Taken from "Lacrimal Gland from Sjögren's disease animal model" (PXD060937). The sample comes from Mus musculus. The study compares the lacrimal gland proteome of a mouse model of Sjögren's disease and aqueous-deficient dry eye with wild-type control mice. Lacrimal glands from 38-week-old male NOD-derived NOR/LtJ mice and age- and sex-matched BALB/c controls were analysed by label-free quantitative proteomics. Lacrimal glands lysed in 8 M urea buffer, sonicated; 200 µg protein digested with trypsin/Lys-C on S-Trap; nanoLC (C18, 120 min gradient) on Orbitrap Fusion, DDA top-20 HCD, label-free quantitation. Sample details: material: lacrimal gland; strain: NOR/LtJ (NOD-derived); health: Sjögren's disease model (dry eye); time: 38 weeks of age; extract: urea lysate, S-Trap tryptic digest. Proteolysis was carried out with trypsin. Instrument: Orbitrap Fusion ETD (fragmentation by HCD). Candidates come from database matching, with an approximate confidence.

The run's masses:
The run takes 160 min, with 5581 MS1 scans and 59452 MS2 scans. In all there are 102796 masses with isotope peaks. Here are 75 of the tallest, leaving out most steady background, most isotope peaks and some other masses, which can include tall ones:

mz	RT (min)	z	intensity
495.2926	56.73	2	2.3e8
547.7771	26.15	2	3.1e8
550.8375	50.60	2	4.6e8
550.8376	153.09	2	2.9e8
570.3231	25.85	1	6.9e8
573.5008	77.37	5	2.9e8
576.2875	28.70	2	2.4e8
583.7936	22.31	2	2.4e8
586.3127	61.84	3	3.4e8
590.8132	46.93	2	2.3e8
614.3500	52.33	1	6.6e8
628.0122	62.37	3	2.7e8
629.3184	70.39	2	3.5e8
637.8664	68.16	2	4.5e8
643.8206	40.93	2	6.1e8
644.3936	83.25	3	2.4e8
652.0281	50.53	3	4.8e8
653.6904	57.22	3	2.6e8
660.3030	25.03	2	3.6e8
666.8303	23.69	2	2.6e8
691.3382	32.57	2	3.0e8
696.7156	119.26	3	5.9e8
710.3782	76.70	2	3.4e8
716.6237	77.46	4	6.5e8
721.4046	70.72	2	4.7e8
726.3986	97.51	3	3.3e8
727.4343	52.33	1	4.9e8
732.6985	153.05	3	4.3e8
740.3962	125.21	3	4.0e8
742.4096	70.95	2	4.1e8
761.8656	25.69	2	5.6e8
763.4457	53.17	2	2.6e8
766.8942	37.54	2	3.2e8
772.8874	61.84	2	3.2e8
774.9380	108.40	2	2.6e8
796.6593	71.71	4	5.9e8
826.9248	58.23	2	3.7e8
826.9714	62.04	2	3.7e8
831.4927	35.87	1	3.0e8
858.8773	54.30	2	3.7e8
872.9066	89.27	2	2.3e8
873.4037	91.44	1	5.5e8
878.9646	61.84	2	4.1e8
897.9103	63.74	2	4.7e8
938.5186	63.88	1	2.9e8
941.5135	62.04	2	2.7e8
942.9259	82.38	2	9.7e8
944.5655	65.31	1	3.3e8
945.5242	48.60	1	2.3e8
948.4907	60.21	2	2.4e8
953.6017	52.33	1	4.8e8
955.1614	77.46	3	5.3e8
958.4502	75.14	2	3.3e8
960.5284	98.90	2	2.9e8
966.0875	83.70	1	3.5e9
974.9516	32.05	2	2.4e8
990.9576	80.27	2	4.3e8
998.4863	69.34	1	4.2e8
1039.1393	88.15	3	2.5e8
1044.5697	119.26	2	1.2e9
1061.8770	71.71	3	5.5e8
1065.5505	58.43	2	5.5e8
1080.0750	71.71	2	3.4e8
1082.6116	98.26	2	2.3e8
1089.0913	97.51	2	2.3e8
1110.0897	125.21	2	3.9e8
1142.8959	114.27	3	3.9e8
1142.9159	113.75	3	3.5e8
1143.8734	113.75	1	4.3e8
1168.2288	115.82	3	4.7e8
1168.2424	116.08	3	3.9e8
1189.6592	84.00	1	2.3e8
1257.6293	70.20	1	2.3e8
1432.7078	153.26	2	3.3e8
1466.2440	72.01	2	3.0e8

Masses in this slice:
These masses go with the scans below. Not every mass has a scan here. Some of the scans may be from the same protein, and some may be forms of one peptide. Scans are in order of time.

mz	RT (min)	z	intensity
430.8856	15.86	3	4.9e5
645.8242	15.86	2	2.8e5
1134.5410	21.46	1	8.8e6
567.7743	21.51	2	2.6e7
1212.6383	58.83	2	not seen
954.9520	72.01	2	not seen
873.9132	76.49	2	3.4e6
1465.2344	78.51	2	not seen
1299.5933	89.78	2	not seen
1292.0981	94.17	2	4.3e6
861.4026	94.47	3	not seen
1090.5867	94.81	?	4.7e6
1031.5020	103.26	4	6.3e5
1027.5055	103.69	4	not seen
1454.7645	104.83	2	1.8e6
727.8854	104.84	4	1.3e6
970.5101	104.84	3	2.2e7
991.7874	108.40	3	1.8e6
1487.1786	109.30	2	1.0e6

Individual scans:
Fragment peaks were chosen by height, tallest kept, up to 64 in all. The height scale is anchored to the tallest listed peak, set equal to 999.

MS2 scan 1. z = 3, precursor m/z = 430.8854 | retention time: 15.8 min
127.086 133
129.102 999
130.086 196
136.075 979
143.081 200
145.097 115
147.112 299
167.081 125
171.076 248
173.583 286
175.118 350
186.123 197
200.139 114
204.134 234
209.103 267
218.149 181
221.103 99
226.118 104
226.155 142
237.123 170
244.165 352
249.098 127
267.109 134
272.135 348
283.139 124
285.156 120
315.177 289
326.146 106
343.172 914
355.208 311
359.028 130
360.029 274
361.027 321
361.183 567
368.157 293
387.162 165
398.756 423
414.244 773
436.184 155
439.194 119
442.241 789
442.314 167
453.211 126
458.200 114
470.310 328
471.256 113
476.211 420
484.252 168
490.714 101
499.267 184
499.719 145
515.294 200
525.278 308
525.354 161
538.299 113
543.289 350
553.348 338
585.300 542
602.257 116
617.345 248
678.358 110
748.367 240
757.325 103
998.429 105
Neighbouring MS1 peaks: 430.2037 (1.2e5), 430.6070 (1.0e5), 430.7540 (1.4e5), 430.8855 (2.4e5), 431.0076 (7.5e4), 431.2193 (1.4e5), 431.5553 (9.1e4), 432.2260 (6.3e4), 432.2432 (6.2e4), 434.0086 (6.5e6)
Possible sequences:
- RDAVTYTEHAK (0.99)
Ions assigned: 147.112 y1 | 218.149 y2 | 355.208 y3 | 484.252 y4 | 585.300 y5 | 748.367 y6 | 272.135 b2 | 343.172 b3 | 442.241 b4 | 543.289 b5 | 129.102 y1-H2O | 130.086 y1-NH3 | 200.139 y2-H2O | 326.146 b3-NH3 | 525.278 b5-H2O | 315.177 a3 | 414.244 a4 | 515.294 a5 | 368.157 int(TEH) | 439.194 int(TEHA) | 136.075 imm. Y

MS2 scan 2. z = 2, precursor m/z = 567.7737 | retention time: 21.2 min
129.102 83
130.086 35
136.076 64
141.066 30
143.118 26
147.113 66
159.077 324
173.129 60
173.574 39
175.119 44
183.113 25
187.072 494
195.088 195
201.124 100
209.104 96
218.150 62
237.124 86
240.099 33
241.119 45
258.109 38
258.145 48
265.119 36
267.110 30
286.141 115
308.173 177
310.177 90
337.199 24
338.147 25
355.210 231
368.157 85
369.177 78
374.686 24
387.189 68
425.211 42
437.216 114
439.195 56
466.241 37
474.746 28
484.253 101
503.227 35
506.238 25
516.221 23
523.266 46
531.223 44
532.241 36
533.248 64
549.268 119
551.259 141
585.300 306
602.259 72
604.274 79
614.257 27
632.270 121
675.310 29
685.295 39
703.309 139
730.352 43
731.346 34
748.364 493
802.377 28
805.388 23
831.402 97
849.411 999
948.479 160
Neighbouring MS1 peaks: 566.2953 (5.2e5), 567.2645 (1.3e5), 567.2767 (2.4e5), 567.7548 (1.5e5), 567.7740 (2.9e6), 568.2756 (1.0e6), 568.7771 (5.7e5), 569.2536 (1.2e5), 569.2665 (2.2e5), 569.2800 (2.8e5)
Relative to scan 1, this peptide measures about 156.10 Da lighter. Shared peaks include that scan's y1, y2, y3, y4, y5 and y6. Moved by the same mass: scan 1's b3 to 187.072 (b2 here), b4 to 286.141 (b3 here), b5 to 387.189 (b4 here).
Possible sequences:
- DAVTYTEHAK (0.99)
Ions assigned: 147.113 y1 | 218.150 y2 | 355.210 y3 | 484.253 y4 | 585.300 y5 | 748.364 y6 | 374.686 y6++ | 849.411 y7 | 425.211 y7++ | 948.479 y8 | 474.746 y8++ | 187.072 b2 | 286.141 b3 | 387.189 b4 | 129.102 y1-H2O | 130.086 y1-NH3 | 201.124 y2-NH3 | 337.199 y3-H2O | 466.241 y4-H2O | 730.352 y6-H2O | 831.402 y7-H2O | 369.177 b4-H2O | 532.241 b5-H2O | 159.077 a2 | 258.145 a3 | 209.104 int(HA) | 237.124 int(TY-CO) | 265.119 int(TY) | 267.110 int(EH) | 338.147 int(EHA) | 368.157 int(TEH) | 439.195 int(TEHA) | 531.223 int(YTEH) | 136.076 imm. Y

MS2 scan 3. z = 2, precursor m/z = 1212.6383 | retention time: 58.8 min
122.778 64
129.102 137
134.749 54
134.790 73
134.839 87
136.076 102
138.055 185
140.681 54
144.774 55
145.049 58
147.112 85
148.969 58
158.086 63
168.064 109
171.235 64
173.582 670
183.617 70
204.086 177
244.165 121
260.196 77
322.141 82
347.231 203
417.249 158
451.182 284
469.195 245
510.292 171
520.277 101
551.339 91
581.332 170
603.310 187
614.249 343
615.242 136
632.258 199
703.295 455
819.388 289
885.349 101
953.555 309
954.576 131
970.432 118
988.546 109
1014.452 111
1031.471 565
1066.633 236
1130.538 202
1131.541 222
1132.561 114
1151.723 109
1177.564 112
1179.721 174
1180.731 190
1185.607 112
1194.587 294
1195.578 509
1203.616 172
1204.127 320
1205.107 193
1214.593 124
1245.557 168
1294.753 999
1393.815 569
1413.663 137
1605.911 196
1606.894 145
Possible sequences:
- RLVGQGATAVLLDVPDSEGEAQAK (0.90)
Ions assigned: 147.112 y1 | 417.249 y4 | 603.310 y6 | 819.388 y8 | 1031.471 y10 | 1130.538 y11 | 1245.557 y12 | 953.555 b10 | 1066.633 b11 | 1179.721 b12 | 1294.753 b13 | 1393.815 b14 | 1605.911 b16 | 129.102 y1-H2O | 1014.452 y10-NH3 | 1151.723 a12 | 1203.616 parent-H2O++ | 1204.127 parent-NH3++ | 1131.541 y11 iso1 | 1180.731 b12 iso1

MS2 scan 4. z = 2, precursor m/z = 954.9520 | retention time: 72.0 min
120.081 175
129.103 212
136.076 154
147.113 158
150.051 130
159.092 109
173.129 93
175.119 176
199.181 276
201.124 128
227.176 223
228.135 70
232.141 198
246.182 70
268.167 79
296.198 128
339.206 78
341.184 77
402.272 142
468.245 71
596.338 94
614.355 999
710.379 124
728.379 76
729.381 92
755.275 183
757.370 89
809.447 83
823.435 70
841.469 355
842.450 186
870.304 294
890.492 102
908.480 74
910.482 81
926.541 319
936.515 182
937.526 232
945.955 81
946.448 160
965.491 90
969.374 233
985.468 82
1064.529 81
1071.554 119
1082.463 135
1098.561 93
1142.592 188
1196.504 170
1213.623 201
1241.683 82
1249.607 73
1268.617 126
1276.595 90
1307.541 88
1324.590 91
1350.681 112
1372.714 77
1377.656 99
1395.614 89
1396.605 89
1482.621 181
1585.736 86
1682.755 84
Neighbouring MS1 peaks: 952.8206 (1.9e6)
Possible sequences:
- LISLSAQNLVDC[Methylthio]SNEEK (0.99)
Ions assigned: 147.113 y1 | 755.275 y6 | 870.304 y7 | 969.374 y8 | 1082.463 y9 | 1196.504 y10 | 1395.614 y12 | 1482.621 y13 | 1682.755 y15 | 227.176 b2 | 129.103 y1-H2O | 1307.541 y11-NH3 | 296.198 b3-H2O | 809.447 b8-H2O | 199.181 a2 | 945.955 parent-H2O++ | 946.448 parent-NH3++

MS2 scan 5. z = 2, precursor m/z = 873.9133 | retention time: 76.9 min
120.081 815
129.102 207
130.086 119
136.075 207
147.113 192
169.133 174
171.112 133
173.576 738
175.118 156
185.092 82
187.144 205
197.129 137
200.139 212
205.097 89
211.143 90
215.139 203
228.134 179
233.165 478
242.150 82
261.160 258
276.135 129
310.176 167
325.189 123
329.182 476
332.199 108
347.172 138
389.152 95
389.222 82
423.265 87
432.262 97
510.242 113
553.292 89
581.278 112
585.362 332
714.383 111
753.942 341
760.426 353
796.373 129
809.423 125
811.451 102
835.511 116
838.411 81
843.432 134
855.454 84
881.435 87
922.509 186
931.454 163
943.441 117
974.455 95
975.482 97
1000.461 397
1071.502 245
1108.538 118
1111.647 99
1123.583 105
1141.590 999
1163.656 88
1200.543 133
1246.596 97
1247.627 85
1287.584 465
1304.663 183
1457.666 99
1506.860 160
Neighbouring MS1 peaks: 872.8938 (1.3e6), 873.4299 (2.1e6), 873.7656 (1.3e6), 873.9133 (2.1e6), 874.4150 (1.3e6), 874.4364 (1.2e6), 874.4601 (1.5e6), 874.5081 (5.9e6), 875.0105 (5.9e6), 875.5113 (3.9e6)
Possible sequences:
- AAFGLSEAGFNTAC[Methylthio]LTK (0.99)
Ions assigned: 147.113 y1 | 510.242 y4 | 581.278 y5 | 796.373 y7 | 943.441 y8 | 1000.461 y9 | 1071.502 y10 | 1200.543 y11 | 1287.584 y12 | 1457.666 y14 | 838.411 y16++ | 347.172 b4 | 129.102 y1-H2O | 130.086 y1-NH3 | 276.135 int(AFG) | 389.222 int(AFGL) | 120.081 imm. F
Looks chimeric with: GLAPVQAYLHIPDIIK (2+), giving 171.112 b2 | 242.150 b3 | 585.362 y5 | 835.511 y7 | 1111.647 y9 | 1163.656 b11

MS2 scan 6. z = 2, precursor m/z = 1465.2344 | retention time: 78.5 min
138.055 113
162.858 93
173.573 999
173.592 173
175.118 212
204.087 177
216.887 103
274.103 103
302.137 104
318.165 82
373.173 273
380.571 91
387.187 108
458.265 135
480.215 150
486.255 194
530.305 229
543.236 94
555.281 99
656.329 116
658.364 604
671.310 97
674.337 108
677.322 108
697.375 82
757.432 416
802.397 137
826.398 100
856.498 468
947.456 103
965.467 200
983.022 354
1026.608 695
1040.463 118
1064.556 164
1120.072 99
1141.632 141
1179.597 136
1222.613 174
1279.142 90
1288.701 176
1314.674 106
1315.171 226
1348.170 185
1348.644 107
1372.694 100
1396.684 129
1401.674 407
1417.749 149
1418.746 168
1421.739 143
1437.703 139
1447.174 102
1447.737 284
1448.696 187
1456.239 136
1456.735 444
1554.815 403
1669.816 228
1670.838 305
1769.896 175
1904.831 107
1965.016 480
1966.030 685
Possible sequences:
- VSDAISTQYPVVDHEFDAVVVGAGGAGLR (0.99)
Ions assigned: 175.118 y1 | 530.305 y6 | 658.364 y8 | 757.432 y9 | 856.498 y10 | 1026.608 y12 | 1141.632 y13 | 1288.701 y14 | 1417.749 y15 | 1554.815 y16 | 1669.816 y17 | 1965.016 y20 | 983.022 y20++ | 1064.556 y21++ | 1222.613 y24++ | 1279.142 y25++ | 1314.674 y26++ | 302.137 b3 | 373.173 b4 | 486.255 b5 | 674.337 b7 | 802.397 b8 | 965.467 b9 | 1120.072 y22-NH3++ | 555.281 b6-H2O | 656.329 b7-H2O | 947.456 b9-H2O | 458.265 a5 | 1456.239 parent-H2O++ | 1456.735 parent-NH3++ | 274.103 int(SDA) | 387.187 int(SDAI) | 677.322 int(PVVDHE) | 1315.171 y26++ iso1 | 1418.746 y15 iso1 | 1966.030 y20 iso1

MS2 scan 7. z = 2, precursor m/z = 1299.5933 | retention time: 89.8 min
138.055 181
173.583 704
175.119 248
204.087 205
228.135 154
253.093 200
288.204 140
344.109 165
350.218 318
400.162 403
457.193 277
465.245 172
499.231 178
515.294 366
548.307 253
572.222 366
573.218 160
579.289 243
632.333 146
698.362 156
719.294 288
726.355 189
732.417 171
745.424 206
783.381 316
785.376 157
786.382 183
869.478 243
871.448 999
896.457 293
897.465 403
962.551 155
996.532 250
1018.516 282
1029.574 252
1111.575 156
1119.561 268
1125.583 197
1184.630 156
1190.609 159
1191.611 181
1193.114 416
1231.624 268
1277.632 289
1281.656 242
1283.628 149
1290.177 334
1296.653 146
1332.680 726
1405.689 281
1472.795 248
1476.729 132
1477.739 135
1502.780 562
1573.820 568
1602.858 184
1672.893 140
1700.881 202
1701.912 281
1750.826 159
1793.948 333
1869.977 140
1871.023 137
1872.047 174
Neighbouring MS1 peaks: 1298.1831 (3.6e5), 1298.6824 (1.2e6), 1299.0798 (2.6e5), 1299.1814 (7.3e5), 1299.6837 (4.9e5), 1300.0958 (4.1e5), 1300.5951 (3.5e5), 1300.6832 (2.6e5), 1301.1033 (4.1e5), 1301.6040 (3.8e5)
Possible sequences:
- LNEDM[Oxidation]AC[Methylthio]SVAGITSDANVLTNELR (0.90)
Ions assigned: 175.119 y1 | 288.204 y2 | 632.333 y5 | 745.424 y6 | 1029.574 y9 | 1231.624 y11 | 1332.680 y12 | 1502.780 y14 | 1573.820 y15 | 1672.893 y16 | 228.135 b2
Looks chimeric with: VIHDNFGIVEGLMTTVHAITATQK (2+), giving 350.218 b3 | 465.245 b4 | 548.307 y5 | 579.289 b5 | 726.355 b6 | 783.381 b7

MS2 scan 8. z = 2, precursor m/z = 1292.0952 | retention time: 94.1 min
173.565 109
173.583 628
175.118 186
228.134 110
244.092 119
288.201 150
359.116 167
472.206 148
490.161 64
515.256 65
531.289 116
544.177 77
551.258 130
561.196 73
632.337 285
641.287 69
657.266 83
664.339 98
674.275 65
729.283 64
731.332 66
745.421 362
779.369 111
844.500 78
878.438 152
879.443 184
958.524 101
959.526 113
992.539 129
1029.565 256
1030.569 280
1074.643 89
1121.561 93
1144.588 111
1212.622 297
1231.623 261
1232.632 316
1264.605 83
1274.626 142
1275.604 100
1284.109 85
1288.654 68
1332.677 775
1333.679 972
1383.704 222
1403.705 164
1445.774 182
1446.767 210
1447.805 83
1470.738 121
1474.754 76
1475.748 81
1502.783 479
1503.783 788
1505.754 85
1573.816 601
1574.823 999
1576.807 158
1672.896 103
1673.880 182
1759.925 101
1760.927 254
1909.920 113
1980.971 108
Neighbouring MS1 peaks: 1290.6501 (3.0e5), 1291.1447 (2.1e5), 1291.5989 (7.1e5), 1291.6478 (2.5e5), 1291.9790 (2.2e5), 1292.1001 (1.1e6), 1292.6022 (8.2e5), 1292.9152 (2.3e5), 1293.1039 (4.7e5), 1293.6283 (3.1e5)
Compared with scan 7, the neutral mass is about 15.00 Da lighter. Recurring here: that scan's b2, y1, y2, y5 and y6.
Possible sequences:
- LNEDMAC[Methylthio]SVAGITSDAN[Deamidated]VLTNELR (0.98)
Ions assigned: 175.118 y1 | 288.201 y2 | 531.289 y4 | 632.337 y5 | 745.421 y6 | 844.500 y7 | 959.526 y8 | 1030.569 y9 | 1232.632 y11 | 1333.679 y12 | 1446.767 y13 | 1503.783 y14 | 1574.823 y15 | 1673.880 y16 | 1760.927 y17 | 1909.920 y18 | 1980.971 y19 | 228.134 b2 | 472.206 b4 | 674.275 b6 | 657.266 b6-NH3

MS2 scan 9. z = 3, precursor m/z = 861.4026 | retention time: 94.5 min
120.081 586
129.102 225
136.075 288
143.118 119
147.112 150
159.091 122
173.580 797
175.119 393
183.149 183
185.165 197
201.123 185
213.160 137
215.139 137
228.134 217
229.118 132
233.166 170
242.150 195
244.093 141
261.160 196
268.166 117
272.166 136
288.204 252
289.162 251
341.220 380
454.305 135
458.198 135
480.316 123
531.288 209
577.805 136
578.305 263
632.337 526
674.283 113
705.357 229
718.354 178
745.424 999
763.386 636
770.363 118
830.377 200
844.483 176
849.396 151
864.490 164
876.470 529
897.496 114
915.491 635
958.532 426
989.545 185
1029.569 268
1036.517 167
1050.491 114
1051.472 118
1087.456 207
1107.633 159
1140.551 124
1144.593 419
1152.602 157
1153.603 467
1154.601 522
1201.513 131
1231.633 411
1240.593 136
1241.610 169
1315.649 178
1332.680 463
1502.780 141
Relative to scan 8, this peptide measures about 0.99 Da lighter. Recurring here: scan 8's b2, b6, y1, y2, y4, y5, y6 and y7. Shifted by that mass: scan 8's y8 to 958.532, y9 to 1029.569, y11 to 1231.633, y12 to 1332.680, y14 to 1502.780.
Possible sequences:
- LNEDMAC[Methylthio]SVAGITSDANVLTNELR (0.99)
Ions assigned: 175.119 y1 | 288.204 y2 | 531.288 y4 | 632.337 y5 | 745.424 y6 | 844.483 y7 | 958.532 y8 | 1029.569 y9 | 1144.593 y10 | 1231.633 y11 | 1332.680 y12 | 1502.780 y14 | 228.134 b2 | 674.283 b6 | 1315.649 y12-NH3 | 242.150 int(AGI) | 341.220 int(VAGI)

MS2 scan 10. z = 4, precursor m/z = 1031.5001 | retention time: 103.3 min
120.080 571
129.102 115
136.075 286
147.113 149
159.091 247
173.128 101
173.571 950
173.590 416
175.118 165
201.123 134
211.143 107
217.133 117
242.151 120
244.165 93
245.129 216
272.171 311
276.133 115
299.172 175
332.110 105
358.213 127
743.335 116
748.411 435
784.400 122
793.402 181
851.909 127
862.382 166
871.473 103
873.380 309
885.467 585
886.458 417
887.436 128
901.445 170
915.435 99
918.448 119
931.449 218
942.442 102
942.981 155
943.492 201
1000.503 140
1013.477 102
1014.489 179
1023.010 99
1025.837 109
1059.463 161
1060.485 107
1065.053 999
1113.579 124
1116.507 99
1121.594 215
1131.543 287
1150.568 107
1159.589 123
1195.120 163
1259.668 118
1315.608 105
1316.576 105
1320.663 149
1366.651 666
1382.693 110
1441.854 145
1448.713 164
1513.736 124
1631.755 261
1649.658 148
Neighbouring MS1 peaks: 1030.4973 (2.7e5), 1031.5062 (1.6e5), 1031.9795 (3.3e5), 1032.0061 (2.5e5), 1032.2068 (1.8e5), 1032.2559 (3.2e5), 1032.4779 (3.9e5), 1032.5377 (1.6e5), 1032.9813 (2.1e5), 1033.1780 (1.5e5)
Possible sequences:
- M[Oxidation]EPAGSQGVWGLDDFQFLPFIWGSSQLIDHPHLEPR (0.90)
Ions assigned: 175.118 y1 | 272.171 y2 | 748.411 y6 | 885.467 y7 | 1000.503 y8 | 1113.579 y9 | 793.402 y14++ | 886.458 y15++ | 942.981 y16++ | 1065.053 y18++ | 1121.594 y19++ | 1195.120 y20++ | 873.380 b9 | 1059.463 b10 | 784.400 y14-H2O++ | 358.213 int(FLP) | 120.080 imm. F | 159.091 imm. W

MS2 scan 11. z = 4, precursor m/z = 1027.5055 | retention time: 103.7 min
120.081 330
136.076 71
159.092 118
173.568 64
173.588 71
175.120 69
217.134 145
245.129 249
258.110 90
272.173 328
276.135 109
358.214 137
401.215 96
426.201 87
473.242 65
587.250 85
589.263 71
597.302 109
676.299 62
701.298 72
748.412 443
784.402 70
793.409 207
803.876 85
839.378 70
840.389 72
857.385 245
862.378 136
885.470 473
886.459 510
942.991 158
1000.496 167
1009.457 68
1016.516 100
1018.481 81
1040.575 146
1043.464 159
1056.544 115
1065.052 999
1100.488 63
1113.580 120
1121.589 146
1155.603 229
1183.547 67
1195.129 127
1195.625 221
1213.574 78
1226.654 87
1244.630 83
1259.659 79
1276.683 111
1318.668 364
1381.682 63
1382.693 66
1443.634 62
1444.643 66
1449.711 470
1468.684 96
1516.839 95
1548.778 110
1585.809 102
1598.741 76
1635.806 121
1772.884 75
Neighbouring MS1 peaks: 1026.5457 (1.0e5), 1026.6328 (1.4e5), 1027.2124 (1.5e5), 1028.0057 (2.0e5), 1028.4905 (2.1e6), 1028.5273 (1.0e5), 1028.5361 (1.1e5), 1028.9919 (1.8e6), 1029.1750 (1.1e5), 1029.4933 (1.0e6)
Against scan 10, the neutral mass is about 15.98 Da lighter. Recurring here: scan 10's y8, y9, y14++, y15++, y16++, y18++, y19++ and y20++. Shifted by that mass: scan 10's b9 to 857.385, b10 to 1043.464.
Possible sequences:
- MEPAGSQGVWGLDDFQFLPFIWGSSQLIDHPHLEPR (0.99)
Ions assigned: 175.120 y1 | 272.173 y2 | 401.215 y3 | 748.412 y6 | 885.470 y7 | 1000.496 y8 | 1113.580 y9 | 1226.654 y10 | 1585.809 y14 | 793.409 y14++ | 886.459 y15++ | 942.991 y16++ | 1016.516 y17++ | 1065.052 y18++ | 1121.589 y19++ | 1195.129 y20++ | 701.298 b7 | 857.385 b9 | 1043.464 b10 | 1100.488 b11 | 1213.574 b12 | 1443.634 b14 | 784.402 y14-H2O++ | 1056.544 y18-NH3++ | 1381.682 y23-NH3++ | 839.378 b9-H2O | 217.134 int(PF-CO) | 245.129 int(PF) | 276.135 int(FQ) | 358.214 int(FLP) | 120.081 imm. F | 159.092 imm. W | 840.389 b9-H2O iso1 | 1195.625 y20++ iso1 | 1444.643 b14 iso1
Looks chimeric with: AGEYSVMYDGFNTFTILK (2+), giving 258.110 b3 | 1040.575 y9 | 1155.603 y10 | 1318.668 y11 | 1449.711 y12 | 1548.778 y13 | 1635.806 y14

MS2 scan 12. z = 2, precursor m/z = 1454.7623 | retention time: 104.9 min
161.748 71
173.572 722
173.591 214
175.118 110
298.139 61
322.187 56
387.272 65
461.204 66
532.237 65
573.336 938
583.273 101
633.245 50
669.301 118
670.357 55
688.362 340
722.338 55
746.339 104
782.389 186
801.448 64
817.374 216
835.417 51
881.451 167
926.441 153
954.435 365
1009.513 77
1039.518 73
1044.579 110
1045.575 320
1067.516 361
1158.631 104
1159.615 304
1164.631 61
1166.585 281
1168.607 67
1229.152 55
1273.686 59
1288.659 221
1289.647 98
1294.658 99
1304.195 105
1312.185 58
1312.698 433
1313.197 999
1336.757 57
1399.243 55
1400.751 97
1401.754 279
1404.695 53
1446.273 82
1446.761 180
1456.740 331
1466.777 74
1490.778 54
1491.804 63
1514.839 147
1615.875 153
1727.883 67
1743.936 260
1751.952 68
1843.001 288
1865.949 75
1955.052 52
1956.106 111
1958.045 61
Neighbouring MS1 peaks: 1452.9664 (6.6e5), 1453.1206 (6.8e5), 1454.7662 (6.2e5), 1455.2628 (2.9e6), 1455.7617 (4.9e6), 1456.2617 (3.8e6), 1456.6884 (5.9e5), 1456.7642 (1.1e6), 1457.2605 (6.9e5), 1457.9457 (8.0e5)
Possible sequences:
- LGDPAEYAHLVQTIIENPFLNGEVIR (0.99)
Ions assigned: 175.118 y1 | 387.272 y3 | 573.336 y5 | 1044.579 y9 | 1158.631 y10 | 1400.751 y12 | 1312.185 y23++ | 583.273 b6 | 746.339 b7 | 817.374 b8 | 954.435 b9 | 1067.516 b10 | 1166.585 b11 | 1294.658 b12 | 1168.607 b21++ | 670.357 y6-NH3 | 1490.778 b14-H2O | 1159.615 b21-H2O++ | 926.441 a9 | 1039.518 a10 | 1446.273 parent-NH3++ | 298.139 int(PAE) | 322.187 int(AHL) | 461.204 int(PAEY) | 532.237 int(PAEYA) | 669.301 int(PAEYAH)

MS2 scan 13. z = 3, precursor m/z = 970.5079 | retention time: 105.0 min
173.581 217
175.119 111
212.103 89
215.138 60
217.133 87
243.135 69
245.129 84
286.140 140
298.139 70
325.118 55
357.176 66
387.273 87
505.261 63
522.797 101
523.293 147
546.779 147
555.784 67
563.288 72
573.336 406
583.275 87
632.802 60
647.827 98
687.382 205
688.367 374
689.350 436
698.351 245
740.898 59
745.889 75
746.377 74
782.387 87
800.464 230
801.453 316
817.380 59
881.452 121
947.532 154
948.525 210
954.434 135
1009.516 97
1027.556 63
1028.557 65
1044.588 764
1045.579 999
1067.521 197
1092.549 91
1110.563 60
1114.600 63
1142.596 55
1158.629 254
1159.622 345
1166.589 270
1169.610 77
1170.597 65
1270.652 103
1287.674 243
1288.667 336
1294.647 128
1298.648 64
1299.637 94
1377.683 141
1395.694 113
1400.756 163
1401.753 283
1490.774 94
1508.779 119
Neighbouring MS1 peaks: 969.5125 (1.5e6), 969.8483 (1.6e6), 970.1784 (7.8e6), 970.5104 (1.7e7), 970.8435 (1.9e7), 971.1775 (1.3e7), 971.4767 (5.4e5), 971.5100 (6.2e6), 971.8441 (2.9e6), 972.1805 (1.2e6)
Compared with scan 12, this peptide measures about 0.99 Da heavier. The peaks in common include scan 12's b8, b9, b10, b11, b12, y1, y3 and y5. Moved by the same mass: scan 12's y9 to 1045.579, y10 to 1159.622, y12 to 1401.753.
Possible sequences:
- LGDPAEYAHLVQTIIENPFLN[Deamidated]GEVIR (0.60)
- LGDPAEYAHLVQTIIENPFLNGEVIR isolated at M+1 (0.25)
- LGDPAEYAHLVQTIIEN[Deamidated]PFLNGEVIR (0.15)
Ions assigned, taking the likeliest candidate: 175.119 y1 | 387.273 y3 | 573.336 y5 | 688.367 y6 | 801.453 y7 | 948.525 y8 | 1045.579 y9 | 523.293 y9++ | 1159.622 y10 | 1288.667 y11 | 1401.753 y12 | 286.140 b3 | 583.275 b6 | 817.380 b8 | 954.434 b9 | 1067.521 b10 | 1166.589 b11 | 1294.647 b12 | 647.827 b12++ | 1395.694 b13 | 698.351 b13++ | 1508.779 b14 | 1027.556 y9-H2O | 1028.557 y9-NH3 | 1142.596 y10-NH3 | 1270.652 y11-H2O | 1377.683 b13-H2O | 689.350 b13-H2O++ | 1490.774 b14-H2O | 745.889 b14-H2O++ | 746.377 b14-NH3++ | 212.103 int(NP) | 215.138 int(TI) | 217.133 int(PF-CO) | 243.135 int(IE) | 245.129 int(PF) | 298.139 int(PAE) | 357.176 int(IEN)

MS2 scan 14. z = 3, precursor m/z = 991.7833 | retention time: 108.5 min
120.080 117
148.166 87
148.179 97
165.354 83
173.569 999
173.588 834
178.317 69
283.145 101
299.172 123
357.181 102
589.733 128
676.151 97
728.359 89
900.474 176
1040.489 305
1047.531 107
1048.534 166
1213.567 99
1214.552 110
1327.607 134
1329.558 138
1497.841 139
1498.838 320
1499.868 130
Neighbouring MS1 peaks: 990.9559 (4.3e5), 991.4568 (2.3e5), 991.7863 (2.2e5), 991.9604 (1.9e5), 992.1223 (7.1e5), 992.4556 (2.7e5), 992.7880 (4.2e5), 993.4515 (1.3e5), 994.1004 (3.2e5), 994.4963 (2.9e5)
Possible sequences:
- QVEVDAQQC[Methylthio]MLEILDTAGTEQFTAMR (0.60)
Ions assigned: 1040.489 y9 | 1327.607 y12 | 357.181 b3 | 120.080 imm. F

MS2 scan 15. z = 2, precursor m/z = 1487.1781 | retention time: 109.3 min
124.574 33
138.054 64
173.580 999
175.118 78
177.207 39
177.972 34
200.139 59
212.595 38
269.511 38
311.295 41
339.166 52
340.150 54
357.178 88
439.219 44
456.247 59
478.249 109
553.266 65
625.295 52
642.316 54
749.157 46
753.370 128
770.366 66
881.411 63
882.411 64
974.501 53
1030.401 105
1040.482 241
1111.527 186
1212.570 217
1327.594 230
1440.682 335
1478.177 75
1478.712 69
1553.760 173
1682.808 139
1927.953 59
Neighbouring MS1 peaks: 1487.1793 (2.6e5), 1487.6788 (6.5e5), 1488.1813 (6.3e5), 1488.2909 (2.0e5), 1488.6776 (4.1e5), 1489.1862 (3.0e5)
Possible sequences:
- QVEVDAQQC[Methylthio]MLEILDTAGTEQFTAMR (0.99)
Ions assigned: 175.118 y1 | 478.249 y4 | 753.370 y6 | 882.411 y7 | 1040.482 y9 | 1111.527 y10 | 1212.570 y11 | 1327.594 y12 | 1440.682 y13 | 1553.760 y14 | 1682.808 y15 | 357.178 b3 | 456.247 b4 | 642.316 b6 | 770.366 b7 | 339.166 b3-H2O | 340.150 b3-NH3 | 439.219 b4-NH3 | 553.266 b5-H2O | 625.295 b6-NH3 | 881.411 b8-NH3 | 1030.401 b9-NH3 | 200.139 a2 | 1478.177 parent-H2O++

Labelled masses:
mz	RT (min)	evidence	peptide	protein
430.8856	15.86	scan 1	RDAVTYTEHAK	H4c1
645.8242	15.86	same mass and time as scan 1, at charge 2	RDAVTYTEHAK	H4c1
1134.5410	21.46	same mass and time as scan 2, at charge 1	DAVTYTEHAK	H4c1
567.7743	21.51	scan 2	DAVTYTEHAK	H4c1
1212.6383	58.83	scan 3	RLVGQGATAVLLDVPDSEGEAQAK	Hsd17b10
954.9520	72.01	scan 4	LISLSAQNLVDC[Methylthio]SNEEK	Ctss
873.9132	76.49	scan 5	AAFGLSEAGFNTAC[Methylthio]LTK	Sdha
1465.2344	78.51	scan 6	VSDAISTQYPVVDHEFDAVVVGAGGAGLR	Sdha
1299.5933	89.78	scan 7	LNEDM[Oxidation]AC[Methylthio]SVAGITSDANVLTNELR	Psma4
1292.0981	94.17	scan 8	LNEDMAC[Methylthio]SVAGITSDAN[Deamidated]VLTNELR	Psma4
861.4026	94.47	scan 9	LNEDMAC[Methylthio]SVAGITSDANVLTNELR	Psma4
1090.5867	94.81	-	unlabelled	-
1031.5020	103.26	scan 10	M[Oxidation]EPAGSQGVWGLDDFQFLPFIWGSSQLIDHPHLEPR	Ptpa
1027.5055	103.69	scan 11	MEPAGSQGVWGLDDFQFLPFIWGSSQLIDHPHLEPR	Ptpa
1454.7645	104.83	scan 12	LGDPAEYAHLVQTIIENPFLNGEVIR	Hsd17b10
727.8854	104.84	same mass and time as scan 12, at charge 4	LGDPAEYAHLVQTIIENPFLNGEVIR	Hsd17b10
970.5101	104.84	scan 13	LGDPAEYAHLVQTIIENPFLN[Deamidated]GEVIR (modification uncertain)	Hsd17b10
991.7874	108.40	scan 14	QVEVDAQQC[Methylthio]MLEILDTAGTEQFTAMR (uncertain)	Rap1b, if the peptide is right
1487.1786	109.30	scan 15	QVEVDAQQC[Methylthio]MLEILDTAGTEQFTAMR	Rap1b

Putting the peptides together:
- Scans 1 and 2: 2 peptides of Histone H4 (H4c1, P62806). These scans cover residues 68-78 of its 103 residues.
- Scans 3, 12 and 13: 2 peptides of 3-hydroxyacyl-CoA dehydrogenase type-2 (Hsd17b10, A2AFQ2). These scans cover residues 29-52 and 237-262 of its 271 residues.
- Scans 5 and 6: 2 peptides of Succinate dehydrogenase [ubiquinone] flavoprotein subunit, mitochondrial (Sdha, Q8K2B3). These scans cover residues 47-92 of its 664 residues.